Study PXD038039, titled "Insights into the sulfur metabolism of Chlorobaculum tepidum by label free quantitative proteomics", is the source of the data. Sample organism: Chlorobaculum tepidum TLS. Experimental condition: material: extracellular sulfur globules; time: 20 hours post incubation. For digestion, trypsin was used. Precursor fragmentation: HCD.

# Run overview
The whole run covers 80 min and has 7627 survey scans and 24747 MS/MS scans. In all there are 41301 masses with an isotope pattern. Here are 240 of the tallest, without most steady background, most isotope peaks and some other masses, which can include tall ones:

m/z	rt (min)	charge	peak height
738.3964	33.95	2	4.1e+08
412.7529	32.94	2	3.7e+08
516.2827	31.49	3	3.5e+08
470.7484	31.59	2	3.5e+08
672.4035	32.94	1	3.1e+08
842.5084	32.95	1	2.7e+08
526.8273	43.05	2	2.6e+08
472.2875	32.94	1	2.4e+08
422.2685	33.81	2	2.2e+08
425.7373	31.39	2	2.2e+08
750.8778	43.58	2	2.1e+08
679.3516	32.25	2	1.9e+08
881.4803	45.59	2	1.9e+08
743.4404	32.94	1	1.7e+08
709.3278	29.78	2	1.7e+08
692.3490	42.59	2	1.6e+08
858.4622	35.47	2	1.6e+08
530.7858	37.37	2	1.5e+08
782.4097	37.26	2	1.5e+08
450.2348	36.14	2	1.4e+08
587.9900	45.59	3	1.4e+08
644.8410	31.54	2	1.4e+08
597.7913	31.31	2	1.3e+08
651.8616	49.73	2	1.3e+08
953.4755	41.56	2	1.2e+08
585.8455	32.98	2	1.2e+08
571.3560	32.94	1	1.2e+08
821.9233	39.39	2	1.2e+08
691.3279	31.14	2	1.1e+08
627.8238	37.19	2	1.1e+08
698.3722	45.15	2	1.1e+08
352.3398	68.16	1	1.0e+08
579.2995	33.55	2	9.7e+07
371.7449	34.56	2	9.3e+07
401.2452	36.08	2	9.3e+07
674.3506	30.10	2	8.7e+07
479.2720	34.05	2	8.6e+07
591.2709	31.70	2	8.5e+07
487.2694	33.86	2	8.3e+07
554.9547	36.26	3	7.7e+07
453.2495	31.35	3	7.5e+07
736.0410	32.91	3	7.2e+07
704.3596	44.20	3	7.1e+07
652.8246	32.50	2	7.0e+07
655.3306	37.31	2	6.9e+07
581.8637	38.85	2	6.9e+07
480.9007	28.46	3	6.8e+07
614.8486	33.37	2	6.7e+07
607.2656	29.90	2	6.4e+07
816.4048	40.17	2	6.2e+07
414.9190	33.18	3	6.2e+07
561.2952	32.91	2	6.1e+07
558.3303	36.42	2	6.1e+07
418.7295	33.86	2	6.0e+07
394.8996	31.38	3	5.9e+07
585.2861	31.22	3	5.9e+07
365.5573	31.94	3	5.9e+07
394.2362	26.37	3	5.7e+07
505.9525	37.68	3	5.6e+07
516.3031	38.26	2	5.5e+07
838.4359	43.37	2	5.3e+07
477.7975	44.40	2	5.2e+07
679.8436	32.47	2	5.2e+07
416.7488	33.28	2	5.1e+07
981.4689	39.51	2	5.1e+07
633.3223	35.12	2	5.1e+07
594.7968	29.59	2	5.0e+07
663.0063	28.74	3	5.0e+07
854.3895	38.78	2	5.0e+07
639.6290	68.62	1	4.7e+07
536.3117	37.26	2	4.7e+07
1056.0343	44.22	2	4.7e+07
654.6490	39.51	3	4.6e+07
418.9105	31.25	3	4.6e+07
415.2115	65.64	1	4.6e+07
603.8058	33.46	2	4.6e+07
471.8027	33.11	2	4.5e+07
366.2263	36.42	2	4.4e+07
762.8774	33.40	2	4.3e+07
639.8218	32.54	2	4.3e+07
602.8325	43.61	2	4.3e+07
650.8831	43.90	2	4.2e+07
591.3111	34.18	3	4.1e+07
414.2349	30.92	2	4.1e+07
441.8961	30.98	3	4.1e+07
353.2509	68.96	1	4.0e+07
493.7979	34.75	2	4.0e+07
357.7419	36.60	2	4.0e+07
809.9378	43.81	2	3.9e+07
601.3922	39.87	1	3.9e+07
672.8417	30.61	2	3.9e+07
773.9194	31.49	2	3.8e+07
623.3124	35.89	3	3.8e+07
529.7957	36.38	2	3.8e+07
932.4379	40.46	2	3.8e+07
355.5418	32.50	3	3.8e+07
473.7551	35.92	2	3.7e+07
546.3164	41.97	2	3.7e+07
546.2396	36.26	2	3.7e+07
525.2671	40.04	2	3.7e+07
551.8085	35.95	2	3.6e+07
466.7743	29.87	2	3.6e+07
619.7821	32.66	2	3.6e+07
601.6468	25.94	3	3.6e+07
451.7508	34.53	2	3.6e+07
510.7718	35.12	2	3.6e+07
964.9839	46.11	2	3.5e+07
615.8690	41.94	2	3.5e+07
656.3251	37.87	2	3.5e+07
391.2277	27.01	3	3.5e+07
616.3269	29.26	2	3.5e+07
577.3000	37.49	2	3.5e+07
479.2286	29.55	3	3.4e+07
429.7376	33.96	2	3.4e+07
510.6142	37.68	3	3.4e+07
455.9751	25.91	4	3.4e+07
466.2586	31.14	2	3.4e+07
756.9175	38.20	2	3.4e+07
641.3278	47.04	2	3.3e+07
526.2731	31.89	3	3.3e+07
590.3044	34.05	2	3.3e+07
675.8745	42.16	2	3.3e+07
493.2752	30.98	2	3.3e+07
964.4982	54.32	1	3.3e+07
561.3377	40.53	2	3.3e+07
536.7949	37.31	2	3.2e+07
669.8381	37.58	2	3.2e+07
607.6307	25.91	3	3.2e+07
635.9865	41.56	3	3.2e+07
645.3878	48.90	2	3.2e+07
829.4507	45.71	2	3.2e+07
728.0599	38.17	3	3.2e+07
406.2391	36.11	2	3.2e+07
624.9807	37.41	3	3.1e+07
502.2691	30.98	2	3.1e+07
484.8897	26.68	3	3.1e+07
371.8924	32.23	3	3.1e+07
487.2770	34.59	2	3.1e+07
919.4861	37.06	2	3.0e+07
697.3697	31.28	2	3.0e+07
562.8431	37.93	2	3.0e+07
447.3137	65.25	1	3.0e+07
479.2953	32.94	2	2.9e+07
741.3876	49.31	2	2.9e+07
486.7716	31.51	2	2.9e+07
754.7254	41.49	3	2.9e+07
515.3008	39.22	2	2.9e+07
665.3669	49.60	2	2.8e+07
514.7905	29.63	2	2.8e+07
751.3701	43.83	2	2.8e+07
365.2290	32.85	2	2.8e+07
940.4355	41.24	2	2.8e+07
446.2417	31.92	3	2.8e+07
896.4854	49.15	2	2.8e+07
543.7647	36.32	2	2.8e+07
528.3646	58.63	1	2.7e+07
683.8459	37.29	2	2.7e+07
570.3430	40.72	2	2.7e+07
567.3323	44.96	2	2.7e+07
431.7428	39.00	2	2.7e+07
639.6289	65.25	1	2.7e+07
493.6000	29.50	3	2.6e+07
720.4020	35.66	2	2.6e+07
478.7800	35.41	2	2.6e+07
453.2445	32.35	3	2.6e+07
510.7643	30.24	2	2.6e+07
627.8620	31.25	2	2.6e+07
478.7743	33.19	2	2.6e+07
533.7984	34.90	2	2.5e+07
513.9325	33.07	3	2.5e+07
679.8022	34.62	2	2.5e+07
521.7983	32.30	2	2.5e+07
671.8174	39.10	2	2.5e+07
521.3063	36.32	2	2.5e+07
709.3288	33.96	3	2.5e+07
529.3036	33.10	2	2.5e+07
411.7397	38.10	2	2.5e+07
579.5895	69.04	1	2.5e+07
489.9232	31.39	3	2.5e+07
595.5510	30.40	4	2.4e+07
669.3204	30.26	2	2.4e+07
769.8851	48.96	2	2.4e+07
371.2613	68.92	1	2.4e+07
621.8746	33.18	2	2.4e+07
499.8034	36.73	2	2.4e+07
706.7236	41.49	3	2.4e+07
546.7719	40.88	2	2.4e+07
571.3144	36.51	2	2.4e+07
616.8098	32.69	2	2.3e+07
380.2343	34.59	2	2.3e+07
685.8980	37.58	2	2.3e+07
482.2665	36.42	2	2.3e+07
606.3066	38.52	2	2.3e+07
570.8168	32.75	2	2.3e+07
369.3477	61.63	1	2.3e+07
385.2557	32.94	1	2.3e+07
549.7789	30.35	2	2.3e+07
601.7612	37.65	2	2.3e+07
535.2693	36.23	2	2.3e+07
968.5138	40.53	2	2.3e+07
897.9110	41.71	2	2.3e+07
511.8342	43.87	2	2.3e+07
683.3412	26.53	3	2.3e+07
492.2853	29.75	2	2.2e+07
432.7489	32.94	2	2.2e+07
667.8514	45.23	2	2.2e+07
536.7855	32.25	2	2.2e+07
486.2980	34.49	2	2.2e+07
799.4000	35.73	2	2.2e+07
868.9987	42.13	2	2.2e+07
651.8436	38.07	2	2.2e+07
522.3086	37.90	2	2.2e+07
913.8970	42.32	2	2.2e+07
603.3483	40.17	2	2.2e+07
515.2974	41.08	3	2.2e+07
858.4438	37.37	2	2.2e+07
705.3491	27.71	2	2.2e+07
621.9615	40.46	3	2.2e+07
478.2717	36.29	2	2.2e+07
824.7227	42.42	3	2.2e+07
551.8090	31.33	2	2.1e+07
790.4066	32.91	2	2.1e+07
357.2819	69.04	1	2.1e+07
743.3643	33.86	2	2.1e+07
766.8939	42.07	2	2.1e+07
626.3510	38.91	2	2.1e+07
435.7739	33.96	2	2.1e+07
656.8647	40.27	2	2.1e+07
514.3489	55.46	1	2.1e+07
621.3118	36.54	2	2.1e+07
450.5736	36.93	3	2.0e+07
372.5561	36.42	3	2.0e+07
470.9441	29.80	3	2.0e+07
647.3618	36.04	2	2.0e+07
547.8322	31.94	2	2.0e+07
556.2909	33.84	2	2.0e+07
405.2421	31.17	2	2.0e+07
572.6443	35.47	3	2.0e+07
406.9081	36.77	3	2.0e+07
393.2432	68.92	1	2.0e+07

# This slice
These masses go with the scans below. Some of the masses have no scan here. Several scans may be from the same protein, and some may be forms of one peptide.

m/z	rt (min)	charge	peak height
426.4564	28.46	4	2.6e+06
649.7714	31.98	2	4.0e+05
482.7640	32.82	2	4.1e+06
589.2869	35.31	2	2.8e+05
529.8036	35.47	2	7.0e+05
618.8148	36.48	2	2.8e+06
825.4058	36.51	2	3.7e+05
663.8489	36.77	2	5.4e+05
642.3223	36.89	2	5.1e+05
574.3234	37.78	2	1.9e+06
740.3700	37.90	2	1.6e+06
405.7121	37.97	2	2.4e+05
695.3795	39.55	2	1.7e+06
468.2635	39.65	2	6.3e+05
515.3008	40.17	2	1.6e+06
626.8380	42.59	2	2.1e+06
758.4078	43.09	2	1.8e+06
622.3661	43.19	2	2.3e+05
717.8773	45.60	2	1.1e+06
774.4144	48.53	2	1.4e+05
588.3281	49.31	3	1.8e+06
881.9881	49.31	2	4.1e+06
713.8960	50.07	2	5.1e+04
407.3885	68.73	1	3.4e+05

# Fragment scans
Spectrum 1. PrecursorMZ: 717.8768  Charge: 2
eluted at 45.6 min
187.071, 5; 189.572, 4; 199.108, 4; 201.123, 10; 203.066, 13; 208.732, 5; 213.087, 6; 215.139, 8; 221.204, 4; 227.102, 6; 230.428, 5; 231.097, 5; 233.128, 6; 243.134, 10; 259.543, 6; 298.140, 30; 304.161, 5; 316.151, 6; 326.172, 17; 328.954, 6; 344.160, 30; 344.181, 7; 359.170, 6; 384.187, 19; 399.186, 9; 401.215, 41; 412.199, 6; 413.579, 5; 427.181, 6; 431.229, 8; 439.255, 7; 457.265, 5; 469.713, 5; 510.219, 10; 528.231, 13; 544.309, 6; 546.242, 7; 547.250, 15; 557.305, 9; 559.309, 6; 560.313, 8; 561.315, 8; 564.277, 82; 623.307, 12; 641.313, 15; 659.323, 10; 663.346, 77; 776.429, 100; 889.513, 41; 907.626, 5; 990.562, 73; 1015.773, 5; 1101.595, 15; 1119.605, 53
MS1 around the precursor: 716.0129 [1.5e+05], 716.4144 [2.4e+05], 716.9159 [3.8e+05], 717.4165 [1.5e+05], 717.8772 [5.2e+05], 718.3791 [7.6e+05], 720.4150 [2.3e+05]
Peak labels:
- internal-PE-CO, 199.108
- internal-SI, 201.123
- b2+, 203.066
- internal-ET-H2O, 213.087
- internal-TL, 215.139
- internal-PE, 227.102
- internal-ET, 231.097
- internal-IE, 243.134
- b3-H2O+, 298.140
- y2+, 304.161
- b3+, 316.151
- internal-IET-H2O, 326.172
- internal-IET, 344.181
- y3-NH3+, 384.187
- y3+, 401.215
- b4-H2O+, 427.181
- internal-IETL, 457.265
- b5-H2O+, 528.231
- b5+, 546.242
- y4-NH3+, 547.250
- y4+, 564.277
- b6-H2O+, 641.313
- b6+, 659.323
- y5+, 663.346
- y6+, 776.429
- y7+, 889.513
- y8+, 990.562
- y9-H2O+, 1101.595
- y9+, 1119.605
Best match: DSIETLLVYPER (0.99)
Source protein: Adenylosuccinate lyase (purB, Q8KDQ6)

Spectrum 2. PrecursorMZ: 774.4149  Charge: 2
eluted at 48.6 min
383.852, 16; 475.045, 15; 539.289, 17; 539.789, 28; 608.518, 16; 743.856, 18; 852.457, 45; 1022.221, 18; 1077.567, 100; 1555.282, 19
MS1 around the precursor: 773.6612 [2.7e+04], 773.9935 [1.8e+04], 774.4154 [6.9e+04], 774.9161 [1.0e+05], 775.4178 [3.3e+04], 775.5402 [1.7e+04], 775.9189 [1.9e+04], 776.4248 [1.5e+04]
Peak labels:
- y10++, 539.289
- y8+, 852.457
- y10+, 1077.567
Best match: [Gln->pyro-Glu]-QFLVPQGASYTVVR (0.60) / another sequence or form (0.40)
Source protein: Calcineurin-like phosphoesterase domain-containing protein (CT0725, Q8KEG4), if the peptide is right

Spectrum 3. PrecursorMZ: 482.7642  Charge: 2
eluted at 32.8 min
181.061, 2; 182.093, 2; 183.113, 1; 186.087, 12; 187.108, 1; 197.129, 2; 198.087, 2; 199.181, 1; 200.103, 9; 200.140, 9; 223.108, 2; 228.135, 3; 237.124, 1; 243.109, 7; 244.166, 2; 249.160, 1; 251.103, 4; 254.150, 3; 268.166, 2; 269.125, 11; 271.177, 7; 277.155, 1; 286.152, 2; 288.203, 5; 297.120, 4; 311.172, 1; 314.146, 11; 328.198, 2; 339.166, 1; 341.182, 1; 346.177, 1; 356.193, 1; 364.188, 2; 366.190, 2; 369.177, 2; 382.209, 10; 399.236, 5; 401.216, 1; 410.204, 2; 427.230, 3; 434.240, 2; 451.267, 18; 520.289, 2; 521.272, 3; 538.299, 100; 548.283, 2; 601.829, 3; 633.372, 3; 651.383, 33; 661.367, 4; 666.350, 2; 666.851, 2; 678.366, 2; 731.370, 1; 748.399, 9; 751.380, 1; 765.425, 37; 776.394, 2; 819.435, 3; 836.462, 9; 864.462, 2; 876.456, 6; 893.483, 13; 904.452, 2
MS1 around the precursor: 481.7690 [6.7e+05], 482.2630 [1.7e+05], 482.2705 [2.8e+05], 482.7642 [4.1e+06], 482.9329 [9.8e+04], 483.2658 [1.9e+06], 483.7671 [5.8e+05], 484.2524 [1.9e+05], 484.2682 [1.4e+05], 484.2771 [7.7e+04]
Peak labels:
- b3-H2O+, 182.093
- internal-AN, 186.087
- b3+, 200.103
- internal-NI-CO, 200.140
- internal-SY-CO, 223.108
- internal-NI, 228.135
- internal-GAN, 243.109
- internal-YL-CO, 249.160
- internal-SY, 251.103
- y2-NH3+, 271.177
- internal-YL, 277.155
- a4+, 286.152
- y2+, 288.203
- b4-NH3+, 297.120
- b4+, 314.146
- internal-ISY-H2O, 346.177
- internal-GANI, 356.193
- internal-ISY, 364.188
- a5+, 399.236
- b5-NH3+, 410.204
- b5+, 427.230
- y3-NH3+, 434.240
- y3+, 451.267
- y4-H2O+, 520.289
- y4-NH3+, 521.272
- y4+, 538.299
- y5-H2O+, 633.372
- y5+, 651.383
- y6-NH3+, 748.399
- y6+, 765.425
- y7-NH3+, 819.435
- y7+, 836.462
- y8-NH3+, 876.456
- y8+, 893.483
Best match: AGANISYLR (0.99)
Source protein: Glutathione S-transferase, fosfomycin resistance protein, putative (CT0249, Q8KFS3)

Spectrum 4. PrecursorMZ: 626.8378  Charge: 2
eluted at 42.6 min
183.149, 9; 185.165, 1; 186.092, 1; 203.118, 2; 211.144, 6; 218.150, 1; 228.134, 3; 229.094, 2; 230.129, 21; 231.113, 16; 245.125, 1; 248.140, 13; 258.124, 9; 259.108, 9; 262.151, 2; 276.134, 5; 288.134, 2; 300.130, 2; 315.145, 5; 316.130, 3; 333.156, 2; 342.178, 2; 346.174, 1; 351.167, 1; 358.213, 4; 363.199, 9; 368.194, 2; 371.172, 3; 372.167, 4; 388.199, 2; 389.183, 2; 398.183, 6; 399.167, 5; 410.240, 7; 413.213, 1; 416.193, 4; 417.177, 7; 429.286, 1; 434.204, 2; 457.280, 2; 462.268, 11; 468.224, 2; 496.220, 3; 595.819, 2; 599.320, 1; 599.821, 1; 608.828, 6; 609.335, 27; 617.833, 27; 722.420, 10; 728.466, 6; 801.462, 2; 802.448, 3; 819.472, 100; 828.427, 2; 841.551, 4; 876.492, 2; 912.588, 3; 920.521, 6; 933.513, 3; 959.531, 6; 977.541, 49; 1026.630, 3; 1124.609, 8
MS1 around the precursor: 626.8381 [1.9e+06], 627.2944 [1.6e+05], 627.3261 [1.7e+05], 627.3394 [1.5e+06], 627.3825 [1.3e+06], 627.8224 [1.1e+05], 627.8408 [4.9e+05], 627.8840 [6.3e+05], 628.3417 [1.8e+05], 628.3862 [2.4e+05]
Peak labels:
- internal-PL-CO, 183.149
- internal-PL, 211.144
- y2-NH3+, 245.125
- a2+, 248.140
- b2-H2O+, 258.124
- b2-NH3+, 259.108
- y2+, 262.151
- b2+, 276.134
- b3-H2O+, 315.145
- b3-NH3+, 316.130
- b3+, 333.156
- y3-NH3+, 346.174
- internal-PLF, 358.213
- y3+, 363.199
- y7++, 410.240
- b4-H2O+, 416.193
- b4-NH3+, 417.177
- b4+, 434.204
- internal-PLFV, 457.280
- y4+, 462.268
- y5+, 609.335
- precursor-H2O++, 617.833
- y6+, 722.420
- y7-H2O+, 801.462
- y7-NH3+, 802.448
- y7+, 819.472
- y8+, 920.521
- y9-H2O+, 959.531
- y9+, 977.541
- y10+, 1124.609
Best match: QFGTPLFVTSR (0.99)
Source protein: Diaminopimelate decarboxylase (lysA, Q8KCP2)

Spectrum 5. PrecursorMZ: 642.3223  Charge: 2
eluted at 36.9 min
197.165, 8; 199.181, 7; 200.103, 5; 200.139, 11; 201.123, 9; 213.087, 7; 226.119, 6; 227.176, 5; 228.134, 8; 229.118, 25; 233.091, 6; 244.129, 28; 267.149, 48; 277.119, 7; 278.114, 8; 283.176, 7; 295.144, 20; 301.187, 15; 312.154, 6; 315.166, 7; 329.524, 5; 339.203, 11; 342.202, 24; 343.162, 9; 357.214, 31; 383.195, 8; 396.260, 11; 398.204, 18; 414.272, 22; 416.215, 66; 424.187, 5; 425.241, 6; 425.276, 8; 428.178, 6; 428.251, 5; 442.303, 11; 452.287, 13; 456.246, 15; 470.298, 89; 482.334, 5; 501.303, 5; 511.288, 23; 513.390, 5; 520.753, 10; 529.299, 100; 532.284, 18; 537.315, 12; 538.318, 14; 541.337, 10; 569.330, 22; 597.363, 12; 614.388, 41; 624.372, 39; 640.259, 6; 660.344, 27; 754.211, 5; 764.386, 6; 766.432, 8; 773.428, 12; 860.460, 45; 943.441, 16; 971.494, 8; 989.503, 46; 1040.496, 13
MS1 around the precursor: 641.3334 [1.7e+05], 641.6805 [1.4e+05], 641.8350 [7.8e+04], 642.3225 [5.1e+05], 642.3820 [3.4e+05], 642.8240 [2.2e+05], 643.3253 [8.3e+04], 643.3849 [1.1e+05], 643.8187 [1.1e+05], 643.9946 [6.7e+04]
Peak labels:
- a2+, 267.149
- b2+, 295.144
- internal-SLQS, 416.215
- b3+, 424.187
- y5+, 532.284
- y6+, 660.344
- y7+, 773.428
- y8+, 860.460
- y9-H2O+, 971.494
- y9+, 989.503
Best match: FFESLQSNGVR (0.99)
Source protein: Calcineurin-like phosphoesterase domain-containing protein (CT0725, Q8KEG4)

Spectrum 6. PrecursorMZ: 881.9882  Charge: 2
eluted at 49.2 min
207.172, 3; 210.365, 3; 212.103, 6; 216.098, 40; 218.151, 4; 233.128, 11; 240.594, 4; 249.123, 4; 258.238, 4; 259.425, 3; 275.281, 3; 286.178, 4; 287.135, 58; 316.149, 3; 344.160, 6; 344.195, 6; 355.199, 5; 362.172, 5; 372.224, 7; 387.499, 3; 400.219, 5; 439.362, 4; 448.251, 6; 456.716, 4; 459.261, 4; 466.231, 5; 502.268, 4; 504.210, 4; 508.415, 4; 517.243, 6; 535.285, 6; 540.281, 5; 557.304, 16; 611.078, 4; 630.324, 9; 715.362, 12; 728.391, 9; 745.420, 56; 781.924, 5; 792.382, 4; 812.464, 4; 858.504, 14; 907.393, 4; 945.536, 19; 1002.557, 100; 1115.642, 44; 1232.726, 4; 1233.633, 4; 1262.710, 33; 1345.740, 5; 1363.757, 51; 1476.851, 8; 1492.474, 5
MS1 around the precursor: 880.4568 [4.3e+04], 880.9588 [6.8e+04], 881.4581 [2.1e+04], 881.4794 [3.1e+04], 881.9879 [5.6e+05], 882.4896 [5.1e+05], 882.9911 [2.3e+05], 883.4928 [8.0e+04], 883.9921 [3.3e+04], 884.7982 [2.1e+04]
Peak labels:
- b2+, 216.098
- internal-TF, 249.123
- internal-AIT, 286.178
- b3+, 287.135
- y3-NH3+, 344.195
- internal-GSIP, 355.199
- a4+, 372.224
- b4+, 400.219
- y4+, 448.251
- y5+, 535.285
- b6-H2O+, 630.324
- y7-NH3+, 728.391
- y7+, 745.420
- y8+, 858.504
- y9+, 945.536
- y10+, 1002.557
- y11+, 1115.642
- y12+, 1262.710
- y13-H2O+, 1345.740
- y13+, 1363.757
- y14+, 1476.851
Best match: TNAITFLGSIPISSSVR (0.99)
Source protein: Iron-sulfur cluster carrier protein (CT1785, Q8KBK2)

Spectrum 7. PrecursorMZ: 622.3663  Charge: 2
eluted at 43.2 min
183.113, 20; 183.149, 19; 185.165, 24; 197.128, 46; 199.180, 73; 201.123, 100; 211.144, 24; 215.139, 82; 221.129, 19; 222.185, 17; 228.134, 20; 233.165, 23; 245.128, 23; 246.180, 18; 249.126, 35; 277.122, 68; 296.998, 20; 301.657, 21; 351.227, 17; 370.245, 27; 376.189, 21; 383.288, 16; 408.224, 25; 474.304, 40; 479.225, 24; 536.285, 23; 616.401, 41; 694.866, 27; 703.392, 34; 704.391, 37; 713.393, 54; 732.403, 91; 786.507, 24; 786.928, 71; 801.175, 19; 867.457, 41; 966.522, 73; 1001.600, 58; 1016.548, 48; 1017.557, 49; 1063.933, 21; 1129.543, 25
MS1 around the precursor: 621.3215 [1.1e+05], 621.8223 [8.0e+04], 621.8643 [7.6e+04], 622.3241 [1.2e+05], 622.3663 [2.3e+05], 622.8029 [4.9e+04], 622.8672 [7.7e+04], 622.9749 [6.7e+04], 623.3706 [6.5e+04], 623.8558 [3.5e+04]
Peak labels:
- a2+, 215.139
- y2+, 246.180
- y6+, 616.401
- y8+, 786.507
- b10-H2O+, 867.457
- y11+, 1001.600
Best match: ELGGTGLGLSIVK (0.90)
Source protein: histidine kinase (CT0658, Q8KEM9)
Probably mixed in: IIGGGLPVGAFGGK, charge 2, m/z 621.86; its peaks: y4+ 408.224, y6+ 536.285, y8+ 732.403, y12+ 1016.548

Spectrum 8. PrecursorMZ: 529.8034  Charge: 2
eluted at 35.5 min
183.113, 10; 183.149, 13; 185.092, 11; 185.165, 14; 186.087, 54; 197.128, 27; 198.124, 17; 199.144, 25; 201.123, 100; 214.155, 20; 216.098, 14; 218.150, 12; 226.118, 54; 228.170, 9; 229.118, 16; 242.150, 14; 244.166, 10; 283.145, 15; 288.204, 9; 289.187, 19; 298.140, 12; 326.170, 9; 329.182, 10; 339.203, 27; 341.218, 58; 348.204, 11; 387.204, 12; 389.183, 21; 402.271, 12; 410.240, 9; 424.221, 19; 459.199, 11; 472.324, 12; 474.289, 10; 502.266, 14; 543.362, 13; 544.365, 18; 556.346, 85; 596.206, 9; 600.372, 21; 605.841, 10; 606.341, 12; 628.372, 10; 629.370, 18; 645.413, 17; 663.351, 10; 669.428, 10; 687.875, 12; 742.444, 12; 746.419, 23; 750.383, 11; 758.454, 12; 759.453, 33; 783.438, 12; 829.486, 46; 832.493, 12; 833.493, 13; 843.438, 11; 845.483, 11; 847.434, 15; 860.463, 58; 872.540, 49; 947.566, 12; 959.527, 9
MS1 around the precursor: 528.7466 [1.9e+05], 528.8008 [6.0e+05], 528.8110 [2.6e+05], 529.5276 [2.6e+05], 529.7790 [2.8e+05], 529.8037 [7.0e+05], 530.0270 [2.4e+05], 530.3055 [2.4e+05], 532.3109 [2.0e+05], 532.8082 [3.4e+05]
Peak labels:
- b2+, 199.144
- y2-NH3+, 201.123
- y2+, 218.150
- y3+, 289.187
- y4+, 402.271
- internal-NTGW, 459.199
- y7+, 746.419
- y8-NH3+, 843.438
- y8+, 860.463
- y9+, 959.527
Best match: VVNTGWIAAK (0.99)
Source protein: Calcineurin-like phosphoesterase domain-containing protein (CT0725, Q8KEG4)

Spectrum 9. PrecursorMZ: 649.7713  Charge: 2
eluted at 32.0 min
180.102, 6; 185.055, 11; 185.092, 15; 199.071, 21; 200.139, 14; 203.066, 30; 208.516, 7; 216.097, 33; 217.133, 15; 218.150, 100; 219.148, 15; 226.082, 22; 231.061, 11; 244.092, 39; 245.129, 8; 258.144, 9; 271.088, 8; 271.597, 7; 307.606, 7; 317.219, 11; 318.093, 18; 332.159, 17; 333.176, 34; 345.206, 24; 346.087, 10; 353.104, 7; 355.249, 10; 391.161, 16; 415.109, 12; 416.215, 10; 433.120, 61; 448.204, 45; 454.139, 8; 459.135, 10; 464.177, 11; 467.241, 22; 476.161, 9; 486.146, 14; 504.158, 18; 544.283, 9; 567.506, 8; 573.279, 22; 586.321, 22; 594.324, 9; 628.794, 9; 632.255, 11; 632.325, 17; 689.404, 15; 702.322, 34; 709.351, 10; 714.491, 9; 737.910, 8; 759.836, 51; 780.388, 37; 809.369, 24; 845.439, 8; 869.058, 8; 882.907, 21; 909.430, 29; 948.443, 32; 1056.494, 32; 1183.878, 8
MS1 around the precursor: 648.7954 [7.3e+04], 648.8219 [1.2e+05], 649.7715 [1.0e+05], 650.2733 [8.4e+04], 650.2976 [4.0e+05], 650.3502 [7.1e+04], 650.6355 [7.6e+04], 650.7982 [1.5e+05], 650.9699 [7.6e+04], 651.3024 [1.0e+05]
Peak labels: nothing assigned
Best match: none found

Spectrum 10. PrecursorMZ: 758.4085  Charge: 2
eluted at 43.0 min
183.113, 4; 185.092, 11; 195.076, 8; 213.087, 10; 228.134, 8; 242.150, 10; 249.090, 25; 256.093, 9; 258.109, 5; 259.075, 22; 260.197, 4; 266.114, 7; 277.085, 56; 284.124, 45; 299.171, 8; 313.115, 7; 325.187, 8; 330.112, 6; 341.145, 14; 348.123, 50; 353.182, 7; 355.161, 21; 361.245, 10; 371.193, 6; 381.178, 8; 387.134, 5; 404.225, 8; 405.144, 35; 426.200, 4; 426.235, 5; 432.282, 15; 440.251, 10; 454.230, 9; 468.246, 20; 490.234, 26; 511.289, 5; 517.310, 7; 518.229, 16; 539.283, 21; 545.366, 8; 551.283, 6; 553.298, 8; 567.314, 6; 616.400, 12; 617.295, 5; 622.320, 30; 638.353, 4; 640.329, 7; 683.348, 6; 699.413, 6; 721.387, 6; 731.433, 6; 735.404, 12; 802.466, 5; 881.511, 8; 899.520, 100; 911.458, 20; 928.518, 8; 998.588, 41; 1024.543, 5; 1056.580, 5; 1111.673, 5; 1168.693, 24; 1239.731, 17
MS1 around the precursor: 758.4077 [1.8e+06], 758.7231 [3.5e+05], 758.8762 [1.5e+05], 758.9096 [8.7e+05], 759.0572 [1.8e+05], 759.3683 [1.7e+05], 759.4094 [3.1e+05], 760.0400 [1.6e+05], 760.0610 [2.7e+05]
Peak labels:
- b2-CH4SO+, 213.087
- internal-AGI, 242.150
- a2+, 249.090
- internal-EAG, 258.109
- b2-H2O+, 259.075
- y2+, 260.197
- b2+, 277.085
- b3-CH4SO+, 284.124
- b3-H2O+, 330.112
- b4-CH4SO+, 341.145
- b3+, 348.123
- internal-PADA, 355.161
- y3+, 361.245
- internal-EAGI, 371.193
- b4-H2O+, 387.134
- b4+, 405.144
- y4+, 432.282
- b5-CH4SO+, 454.230
- internal-PADAL, 468.246
- a5+, 490.234
- b5+, 518.229
- internal-PADALA, 539.283
- y5+, 545.366
- b6-CH4SO+, 553.298
- y6+, 616.400
- b6+, 617.295
- b8-CH4SO+, 721.387
- y7+, 731.433
- y8+, 802.466
- y9-H2O+, 881.511
- y9+, 899.520
- y10+, 998.588
- y11+, 1111.673
- y12+, 1168.693
- y13+, 1239.731
Best match: M[Oxidation]EAGIVPADALATIK (0.99)
Source protein: Adenylosuccinate lyase (purB, Q8KDQ6)
Probably mixed in: RPDLNSIDLEGATQM[Oxidation]VIGTAR, charge 3, m/z 758.39; its peaks: y4+ 404.225, y5+ 517.310, b6+ 683.348, b8+ 911.458, b9+ 1024.543

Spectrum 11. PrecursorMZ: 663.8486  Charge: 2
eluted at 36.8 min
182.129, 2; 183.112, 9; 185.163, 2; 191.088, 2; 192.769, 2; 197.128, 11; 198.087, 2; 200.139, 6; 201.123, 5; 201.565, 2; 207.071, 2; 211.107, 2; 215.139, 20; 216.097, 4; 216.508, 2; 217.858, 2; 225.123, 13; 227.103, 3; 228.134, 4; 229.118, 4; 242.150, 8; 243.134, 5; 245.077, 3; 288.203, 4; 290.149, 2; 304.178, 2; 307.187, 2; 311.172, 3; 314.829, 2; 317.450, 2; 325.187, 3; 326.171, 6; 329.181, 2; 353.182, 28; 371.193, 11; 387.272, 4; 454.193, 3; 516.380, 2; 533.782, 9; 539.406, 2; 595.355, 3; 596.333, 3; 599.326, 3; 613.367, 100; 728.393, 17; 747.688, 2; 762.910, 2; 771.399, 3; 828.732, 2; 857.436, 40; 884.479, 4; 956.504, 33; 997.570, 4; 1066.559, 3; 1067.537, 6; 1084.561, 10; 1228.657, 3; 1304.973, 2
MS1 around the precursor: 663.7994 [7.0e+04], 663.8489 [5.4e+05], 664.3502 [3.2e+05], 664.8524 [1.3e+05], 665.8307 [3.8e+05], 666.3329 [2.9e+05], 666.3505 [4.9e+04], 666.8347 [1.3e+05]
Peak labels:
- internal-QV-CO, 200.139
- internal-VE-CO, 201.123
- internal-VE-H2O, 211.107
- a2+, 215.139
- b2-H2O+, 225.123
- internal-PE, 227.103
- internal-QV, 228.134
- internal-VE, 229.118
- internal-LQ, 242.150
- b2+, 243.134
- internal-ED, 245.077
- y2+, 288.203
- y5++, 307.187
- internal-PEV, 326.171
- b3-H2O+, 353.182
- b3+, 371.193
- y3+, 387.272
- y9-H2O++, 533.782
- y5-H2O+, 595.355
- y10++, 599.326
- y5+, 613.367
- y6+, 728.393
- y7+, 857.436
- y8+, 956.504
- y9-H2O+, 1066.559
- y9-NH3+, 1067.537
- y9+, 1084.561
Best match: ELQVEDPEVIR (0.99)
Source protein: Dephospho-CoA kinase (coaE, Q8KD46)

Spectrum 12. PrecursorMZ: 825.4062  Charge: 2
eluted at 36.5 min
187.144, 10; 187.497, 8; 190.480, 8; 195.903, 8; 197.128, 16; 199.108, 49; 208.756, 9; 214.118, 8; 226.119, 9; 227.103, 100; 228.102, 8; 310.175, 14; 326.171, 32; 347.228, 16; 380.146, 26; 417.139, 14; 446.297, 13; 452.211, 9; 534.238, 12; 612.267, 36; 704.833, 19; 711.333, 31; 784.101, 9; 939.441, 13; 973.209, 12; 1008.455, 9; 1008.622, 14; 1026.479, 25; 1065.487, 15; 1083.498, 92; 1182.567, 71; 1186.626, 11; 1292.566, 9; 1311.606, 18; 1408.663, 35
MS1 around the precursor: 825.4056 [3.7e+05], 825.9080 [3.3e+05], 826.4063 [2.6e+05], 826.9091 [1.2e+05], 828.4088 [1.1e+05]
Peak labels:
- internal-VP, 197.128
- internal-PE-CO, 199.108
- internal-VN, 214.118
- internal-PE, 227.103
- internal-VPE, 326.171
- y5+, 612.267
- y13++, 704.833
- y6+, 711.333
- y8+, 939.441
- y9+, 1026.479
- y10-H2O+, 1065.487
- y10+, 1083.498
- y11+, 1182.567
- y12+, 1311.606
- y13+, 1408.663
Best match: AAVPEVGSIDVNM[Dioxidation]TSK (0.85) / another sequence or form (0.15)
Source protein: Iron-sulfur cluster carrier protein (CT1785, Q8KBK2)

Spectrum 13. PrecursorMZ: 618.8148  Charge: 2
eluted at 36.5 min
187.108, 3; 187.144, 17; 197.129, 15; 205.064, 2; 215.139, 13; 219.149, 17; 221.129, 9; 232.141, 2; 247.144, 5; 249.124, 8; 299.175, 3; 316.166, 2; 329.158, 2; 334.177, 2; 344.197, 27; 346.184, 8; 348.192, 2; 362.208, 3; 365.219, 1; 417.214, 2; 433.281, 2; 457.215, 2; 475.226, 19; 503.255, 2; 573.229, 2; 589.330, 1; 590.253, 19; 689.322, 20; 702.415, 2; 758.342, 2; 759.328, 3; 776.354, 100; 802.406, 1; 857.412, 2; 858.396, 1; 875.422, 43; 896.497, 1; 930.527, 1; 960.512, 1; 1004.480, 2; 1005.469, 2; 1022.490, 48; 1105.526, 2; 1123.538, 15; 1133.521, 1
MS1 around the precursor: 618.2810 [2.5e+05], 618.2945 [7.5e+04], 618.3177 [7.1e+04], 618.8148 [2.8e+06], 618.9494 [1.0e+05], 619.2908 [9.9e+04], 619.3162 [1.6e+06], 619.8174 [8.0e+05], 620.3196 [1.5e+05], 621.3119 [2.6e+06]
Peak labels:
- internal-VS, 187.108
- a2+, 187.144
- b2-H2O+, 197.129
- b2+, 215.139
- internal-FV-CO, 219.149
- internal-TF-CO, 221.129
- y2+, 232.141
- internal-FV, 247.144
- internal-TF, 249.124
- internal-FVS-H2O, 316.166
- y3-NH3+, 329.158
- internal-FVS, 334.177
- b3-H2O+, 344.197
- y3+, 346.184
- internal-TFV, 348.192
- b3+, 362.208
- y4-H2O+, 457.215
- y4+, 475.226
- y5-NH3+, 573.229
- y5+, 590.253
- y6+, 689.322
- y7-H2O+, 758.342
- y7-NH3+, 759.328
- y7+, 776.354
- y8-H2O+, 857.412
- y8-NH3+, 858.396
- y8+, 875.422
- y9-H2O+, 1004.480
- y9+, 1022.490
- y10-H2O+, 1105.526
- y10+, 1123.538
Best match: ITFVSVDENGR (0.99)
Source protein: Cytosolic long-chain acyl-CoA thioester hydrolase family protein (CT0744, Q8KEE5)

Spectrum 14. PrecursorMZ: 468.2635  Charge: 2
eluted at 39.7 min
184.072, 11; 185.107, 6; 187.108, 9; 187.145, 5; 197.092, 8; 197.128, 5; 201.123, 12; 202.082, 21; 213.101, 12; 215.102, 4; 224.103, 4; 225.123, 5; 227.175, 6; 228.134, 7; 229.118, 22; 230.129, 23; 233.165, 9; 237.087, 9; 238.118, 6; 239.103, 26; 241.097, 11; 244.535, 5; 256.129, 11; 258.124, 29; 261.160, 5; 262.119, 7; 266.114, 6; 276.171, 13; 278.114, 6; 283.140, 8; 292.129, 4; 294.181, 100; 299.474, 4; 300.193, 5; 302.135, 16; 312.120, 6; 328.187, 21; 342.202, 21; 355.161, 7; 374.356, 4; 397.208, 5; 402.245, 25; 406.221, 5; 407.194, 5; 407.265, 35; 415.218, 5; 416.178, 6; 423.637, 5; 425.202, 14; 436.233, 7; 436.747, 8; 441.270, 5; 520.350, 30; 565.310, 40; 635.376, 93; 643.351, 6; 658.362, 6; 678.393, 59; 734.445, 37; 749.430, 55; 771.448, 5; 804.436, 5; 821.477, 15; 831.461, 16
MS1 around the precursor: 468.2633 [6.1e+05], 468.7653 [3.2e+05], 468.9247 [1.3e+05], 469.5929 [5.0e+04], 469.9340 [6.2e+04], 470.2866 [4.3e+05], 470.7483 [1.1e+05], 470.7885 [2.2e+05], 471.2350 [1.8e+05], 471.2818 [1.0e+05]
Peak labels:
- b2-H2O+, 184.072
- b2+, 202.082
- y2-H2O+, 276.171
- b3-H2O+, 283.140
- y2+, 294.181
- internal-SVD, 302.135
- internal-VDI, 328.187
- internal-DII, 342.202
- y3+, 407.265
- internal-SVDI, 415.218
- b4+, 416.178
- internal-VDII, 441.270
- y4+, 520.350
- y5+, 635.376
- y6+, 734.445
- y7+, 821.477
Best match: NSVDIIFK (0.99)
Source protein: Adenylosuccinate lyase (purB, Q8KDQ6)

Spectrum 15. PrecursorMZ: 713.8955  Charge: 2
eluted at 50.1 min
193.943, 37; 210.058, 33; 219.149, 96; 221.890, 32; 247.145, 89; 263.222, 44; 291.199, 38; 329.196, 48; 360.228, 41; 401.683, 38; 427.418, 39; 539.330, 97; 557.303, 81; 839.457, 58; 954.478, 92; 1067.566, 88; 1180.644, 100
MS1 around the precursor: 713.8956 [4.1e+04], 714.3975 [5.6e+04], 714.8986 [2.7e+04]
Peak labels:
- a2+, 219.149
- b2+, 247.145
- y3+, 329.196
- b3+, 360.228
- y5+, 539.330
- y7+, 839.457
- y8+, 954.478
- y9+, 1067.566
- y10+, 1180.644
Best match: FVIIDNWPLPGR (0.99)
Source protein: Calcineurin-like phosphoesterase domain-containing protein (CT0725, Q8KEG4)

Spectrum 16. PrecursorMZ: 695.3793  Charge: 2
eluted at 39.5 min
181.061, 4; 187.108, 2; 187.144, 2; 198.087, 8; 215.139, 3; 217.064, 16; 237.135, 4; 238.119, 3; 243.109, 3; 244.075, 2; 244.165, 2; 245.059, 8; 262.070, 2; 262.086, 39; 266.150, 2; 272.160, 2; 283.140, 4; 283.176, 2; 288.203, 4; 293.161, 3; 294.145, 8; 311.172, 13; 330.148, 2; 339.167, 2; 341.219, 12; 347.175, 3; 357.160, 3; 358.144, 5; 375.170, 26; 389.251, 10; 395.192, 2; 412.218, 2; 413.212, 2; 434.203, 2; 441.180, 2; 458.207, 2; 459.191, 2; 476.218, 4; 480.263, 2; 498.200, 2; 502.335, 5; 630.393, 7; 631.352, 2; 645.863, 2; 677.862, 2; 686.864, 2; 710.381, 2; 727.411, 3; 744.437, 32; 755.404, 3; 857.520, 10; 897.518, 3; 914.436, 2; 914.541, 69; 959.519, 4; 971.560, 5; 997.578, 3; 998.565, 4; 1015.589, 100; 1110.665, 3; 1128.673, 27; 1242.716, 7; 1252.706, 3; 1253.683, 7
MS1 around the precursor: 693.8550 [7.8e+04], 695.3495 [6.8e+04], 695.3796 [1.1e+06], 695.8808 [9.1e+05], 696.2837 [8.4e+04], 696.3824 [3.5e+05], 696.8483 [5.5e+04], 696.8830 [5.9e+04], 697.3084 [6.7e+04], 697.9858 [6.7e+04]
Peak labels:
- internal-LT-CO, 187.144
- b2-CH4SO+, 198.087
- internal-LT, 215.139
- internal-NQ, 243.109
- b2-H2O+, 244.075
- b2-NH3+, 245.059
- b2+, 262.086
- internal-LTG, 272.160
- y2+, 288.203
- b3-CH4SO+, 311.172
- a3+, 347.175
- b3-H2O+, 357.160
- b3-NH3+, 358.144
- b3+, 375.170
- y3+, 389.251
- b4-CH4SO+, 412.218
- internal-GINQ, 413.212
- b4-H2O+, 458.207
- b4-NH3+, 459.191
- b4+, 476.218
- y4+, 502.335
- y5+, 630.393
- precursor-NH3++, 686.864
- y6-NH3+, 727.411
- y6+, 744.437
- y7+, 857.520
- y8-NH3+, 897.518
- y8+, 914.541
- y9-H2O+, 997.578
- y9-NH3+, 998.565
- y9+, 1015.589
- y10-H2O+, 1110.665
- y10+, 1128.673
- y11+, 1242.716
Best match: M[Oxidation]NLTGINQITLR (0.99)
Source protein: Glutathione S-transferase, fosfomycin resistance protein, putative (CT0249, Q8KFS3)

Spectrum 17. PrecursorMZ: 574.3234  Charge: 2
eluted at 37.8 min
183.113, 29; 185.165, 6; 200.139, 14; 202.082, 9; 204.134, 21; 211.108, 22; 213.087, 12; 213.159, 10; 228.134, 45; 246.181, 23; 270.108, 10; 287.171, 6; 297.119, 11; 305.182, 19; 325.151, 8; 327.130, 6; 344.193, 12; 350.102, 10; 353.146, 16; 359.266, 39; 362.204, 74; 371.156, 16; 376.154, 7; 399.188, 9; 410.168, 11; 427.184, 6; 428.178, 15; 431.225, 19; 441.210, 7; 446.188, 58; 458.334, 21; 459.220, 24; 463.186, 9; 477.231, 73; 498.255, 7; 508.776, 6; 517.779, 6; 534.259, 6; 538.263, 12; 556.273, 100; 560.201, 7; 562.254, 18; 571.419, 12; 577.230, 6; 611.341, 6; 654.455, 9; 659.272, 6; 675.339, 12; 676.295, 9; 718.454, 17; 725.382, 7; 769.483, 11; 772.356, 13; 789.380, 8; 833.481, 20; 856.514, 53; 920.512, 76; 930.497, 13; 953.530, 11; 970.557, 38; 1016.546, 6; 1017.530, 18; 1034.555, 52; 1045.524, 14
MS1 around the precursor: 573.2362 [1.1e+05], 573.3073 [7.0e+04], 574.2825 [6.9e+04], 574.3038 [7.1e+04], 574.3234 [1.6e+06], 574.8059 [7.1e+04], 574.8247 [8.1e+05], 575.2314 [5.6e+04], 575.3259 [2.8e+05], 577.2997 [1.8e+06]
Peak labels:
- a2+, 200.139
- b2-NH3+, 211.108
- b2+, 228.134
- y2+, 246.181
- a3+, 287.171
- internal-SDM[Oxidation], 350.102
- y3+, 359.266
- internal-DM[Oxidation]L, 376.154
- y4+, 458.334
- internal-SDM[Oxidation]L, 463.186
- y9-H2O++, 508.776
- y9++, 517.779
- b5-NH3+, 560.201
- y5+, 571.419
- b5+, 577.230
- y6-CH4SO+, 654.455
- y6+, 718.454
- b7-CH4SO+, 725.382
- y7-CH4SO+, 769.483
- b7-NH3+, 772.356
- b7+, 789.380
- y7+, 833.481
- y8-CH4SO+, 856.514
- y8+, 920.512
- y9-CH4SO+, 970.557
- y9-H2O+, 1016.546
- y9-NH3+, 1017.530
- y9+, 1034.555
Best match: INSDM[Oxidation]LVLVK (0.99)
Source protein: Glutathione S-transferase, fosfomycin resistance protein, putative (CT0249, Q8KFS3)

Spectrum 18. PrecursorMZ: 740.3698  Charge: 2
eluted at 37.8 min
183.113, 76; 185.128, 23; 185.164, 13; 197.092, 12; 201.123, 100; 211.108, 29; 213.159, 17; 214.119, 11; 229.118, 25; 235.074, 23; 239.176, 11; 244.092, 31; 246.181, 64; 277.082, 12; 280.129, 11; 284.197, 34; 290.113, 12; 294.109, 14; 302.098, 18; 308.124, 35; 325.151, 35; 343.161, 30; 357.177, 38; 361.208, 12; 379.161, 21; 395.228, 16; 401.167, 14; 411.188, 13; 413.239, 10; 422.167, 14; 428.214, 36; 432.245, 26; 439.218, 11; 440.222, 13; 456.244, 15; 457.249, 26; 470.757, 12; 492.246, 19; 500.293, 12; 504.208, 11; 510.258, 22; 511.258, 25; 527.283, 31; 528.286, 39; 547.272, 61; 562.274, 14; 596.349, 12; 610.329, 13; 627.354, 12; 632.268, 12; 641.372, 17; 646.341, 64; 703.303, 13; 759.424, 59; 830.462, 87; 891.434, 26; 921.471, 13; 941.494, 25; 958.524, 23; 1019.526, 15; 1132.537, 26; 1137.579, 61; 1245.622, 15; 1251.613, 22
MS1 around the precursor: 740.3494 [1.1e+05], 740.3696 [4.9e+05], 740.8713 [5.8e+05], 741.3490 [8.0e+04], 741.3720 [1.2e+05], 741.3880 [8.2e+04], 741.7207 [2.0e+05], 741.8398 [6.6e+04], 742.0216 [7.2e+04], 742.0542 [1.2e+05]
Peak labels: nothing assigned
Best match: unknown

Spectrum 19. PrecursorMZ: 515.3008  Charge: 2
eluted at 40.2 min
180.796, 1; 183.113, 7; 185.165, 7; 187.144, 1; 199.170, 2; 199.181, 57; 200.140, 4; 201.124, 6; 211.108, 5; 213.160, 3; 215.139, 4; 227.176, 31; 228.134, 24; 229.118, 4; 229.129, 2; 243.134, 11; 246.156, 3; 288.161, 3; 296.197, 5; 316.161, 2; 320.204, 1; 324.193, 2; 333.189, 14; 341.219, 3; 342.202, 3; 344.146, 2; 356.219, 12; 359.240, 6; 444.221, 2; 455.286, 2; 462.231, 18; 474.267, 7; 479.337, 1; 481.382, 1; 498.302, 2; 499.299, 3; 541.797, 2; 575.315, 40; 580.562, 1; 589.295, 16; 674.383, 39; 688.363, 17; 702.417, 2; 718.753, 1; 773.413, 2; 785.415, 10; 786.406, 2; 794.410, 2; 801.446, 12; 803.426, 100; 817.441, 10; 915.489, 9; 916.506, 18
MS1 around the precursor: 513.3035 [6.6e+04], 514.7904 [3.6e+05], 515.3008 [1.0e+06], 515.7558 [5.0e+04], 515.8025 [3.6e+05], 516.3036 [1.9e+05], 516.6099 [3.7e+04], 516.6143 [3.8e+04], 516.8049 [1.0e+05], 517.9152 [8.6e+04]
Peak labels:
- internal-VL-CO, 185.165
- a2+, 199.181
- internal-EV-CO, 201.124
- internal-EV-H2O, 211.108
- internal-VL, 213.160
- internal-LE-CO, 215.139
- b2+, 227.176
- internal-EV, 229.118
- y2-NH3+, 229.129
- internal-LE, 243.134
- y2+, 246.156
- y5++, 288.161
- y3-NH3+, 316.161
- internal-LEV-H2O, 324.193
- y3+, 333.189
- internal-LEV, 342.202
- b3+, 356.219
- y4-H2O+, 444.221
- b4+, 455.286
- y4+, 462.231
- y5+, 575.315
- y6+, 674.383
- y7-H2O+, 785.415
- y7-NH3+, 786.406
- y7+, 803.426
- y8+, 916.506
Best match: LLEVLESAR (0.99)
Source protein: Diaminopimelate decarboxylase (lysA, Q8KCP2)
Probably mixed in: INIVDDLAR, charge 2, m/z 514.79; its peaks: b2+ 228.134, b3+ 341.219, y3+ 359.240, y4+ 474.267, y5+ 589.295, y6+ 688.363, y7+ 801.446, y8+ 915.489

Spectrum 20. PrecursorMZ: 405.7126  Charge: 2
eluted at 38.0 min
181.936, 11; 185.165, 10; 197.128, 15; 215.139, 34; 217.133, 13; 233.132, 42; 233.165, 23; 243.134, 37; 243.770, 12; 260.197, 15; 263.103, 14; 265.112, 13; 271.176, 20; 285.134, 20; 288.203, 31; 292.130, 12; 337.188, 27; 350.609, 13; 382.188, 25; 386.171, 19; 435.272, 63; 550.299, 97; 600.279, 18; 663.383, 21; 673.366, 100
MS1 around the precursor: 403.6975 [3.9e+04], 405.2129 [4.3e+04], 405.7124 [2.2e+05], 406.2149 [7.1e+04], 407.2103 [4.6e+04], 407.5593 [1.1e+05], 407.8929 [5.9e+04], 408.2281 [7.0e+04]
Peak labels: nothing assigned
Best match: unknown

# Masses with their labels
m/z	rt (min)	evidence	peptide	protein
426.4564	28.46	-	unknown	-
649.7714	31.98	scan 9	unknown	-
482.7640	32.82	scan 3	AGANISYLR	Glutathione S-transferase, fosfomycin resistance protein, putative (Q8KFS3)
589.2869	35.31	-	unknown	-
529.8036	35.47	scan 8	VVNTGWIAAK	Calcineurin-like phosphoesterase domain-containing protein (Q8KEG4)
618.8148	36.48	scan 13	ITFVSVDENGR	Cytosolic long-chain acyl-CoA thioester hydrolase family protein (Q8KEE5)
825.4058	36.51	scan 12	AAVPEVGSIDVNM[Dioxidation]TSK	Iron-sulfur cluster carrier protein (Q8KBK2)
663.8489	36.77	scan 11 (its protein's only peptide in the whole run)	ELQVEDPEVIR	coaE (rests on one peptide)
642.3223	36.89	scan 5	FFESLQSNGVR	Calcineurin-like phosphoesterase domain-containing protein (Q8KEG4)
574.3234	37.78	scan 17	INSDM[Oxidation]LVLVK	Glutathione S-transferase, fosfomycin resistance protein, putative (Q8KFS3)
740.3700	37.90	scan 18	unknown	-
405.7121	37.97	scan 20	unknown	-
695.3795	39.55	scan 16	M[Oxidation]NLTGINQITLR	Glutathione S-transferase, fosfomycin resistance protein, putative (Q8KFS3)
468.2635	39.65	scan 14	NSVDIIFK	purB
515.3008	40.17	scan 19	LLEVLESAR	lysA
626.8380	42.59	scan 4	QFGTPLFVTSR	lysA
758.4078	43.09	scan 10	M[Oxidation]EAGIVPADALATIK	purB
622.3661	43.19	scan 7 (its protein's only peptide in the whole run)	ELGGTGLGLSIVK	histidine kinase (Q8KEM9) (rests on one peptide)
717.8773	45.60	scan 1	DSIETLLVYPER	purB
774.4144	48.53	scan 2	[Gln->pyro-Glu]-QFLVPQGASYTVVR (uncertain)	Calcineurin-like phosphoesterase domain-containing protein (Q8KEG4), if the peptide is right
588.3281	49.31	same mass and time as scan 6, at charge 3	TNAITFLGSIPISSSVR	Iron-sulfur cluster carrier protein (Q8KBK2)
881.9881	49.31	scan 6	TNAITFLGSIPISSSVR	Iron-sulfur cluster carrier protein (Q8KBK2)
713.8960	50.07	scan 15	FVIIDNWPLPGR	Calcineurin-like phosphoesterase domain-containing protein (Q8KEG4)
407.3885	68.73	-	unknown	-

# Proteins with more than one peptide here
- Scans 1, 10 and 14: 3 peptides of Adenylosuccinate lyase (purB, Q8KDQ6). These scans cover residues 35-49, 329-340 and 423-430 of its 434 residues.
- Scans 3, 16 and 17: 3 peptides of Glutathione S-transferase, fosfomycin resistance protein, putative (CT0249, Q8KFS3). These scans cover residues 1-12 and 35-53 of its 164 residues.
- Scans 4 and 19: 2 peptides of Diaminopimelate decarboxylase (lysA, Q8KCP2). These scans cover residues 27-37 and 220-228 of its 416 residues.
- Scans 5, 8 and 15: 3 peptides of Calcineurin-like phosphoesterase domain-containing protein (CT0725, Q8KEG4). These scans cover residues 183-194, 261-271 and 445-454 of its 571 residues. Scan 2 may belong here too.
- Scans 6 and 12: 2 peptides of Iron-sulfur cluster carrier protein (CT1785, Q8KBK2). These scans cover residues 69-84 and 316-332 of its 375 residues.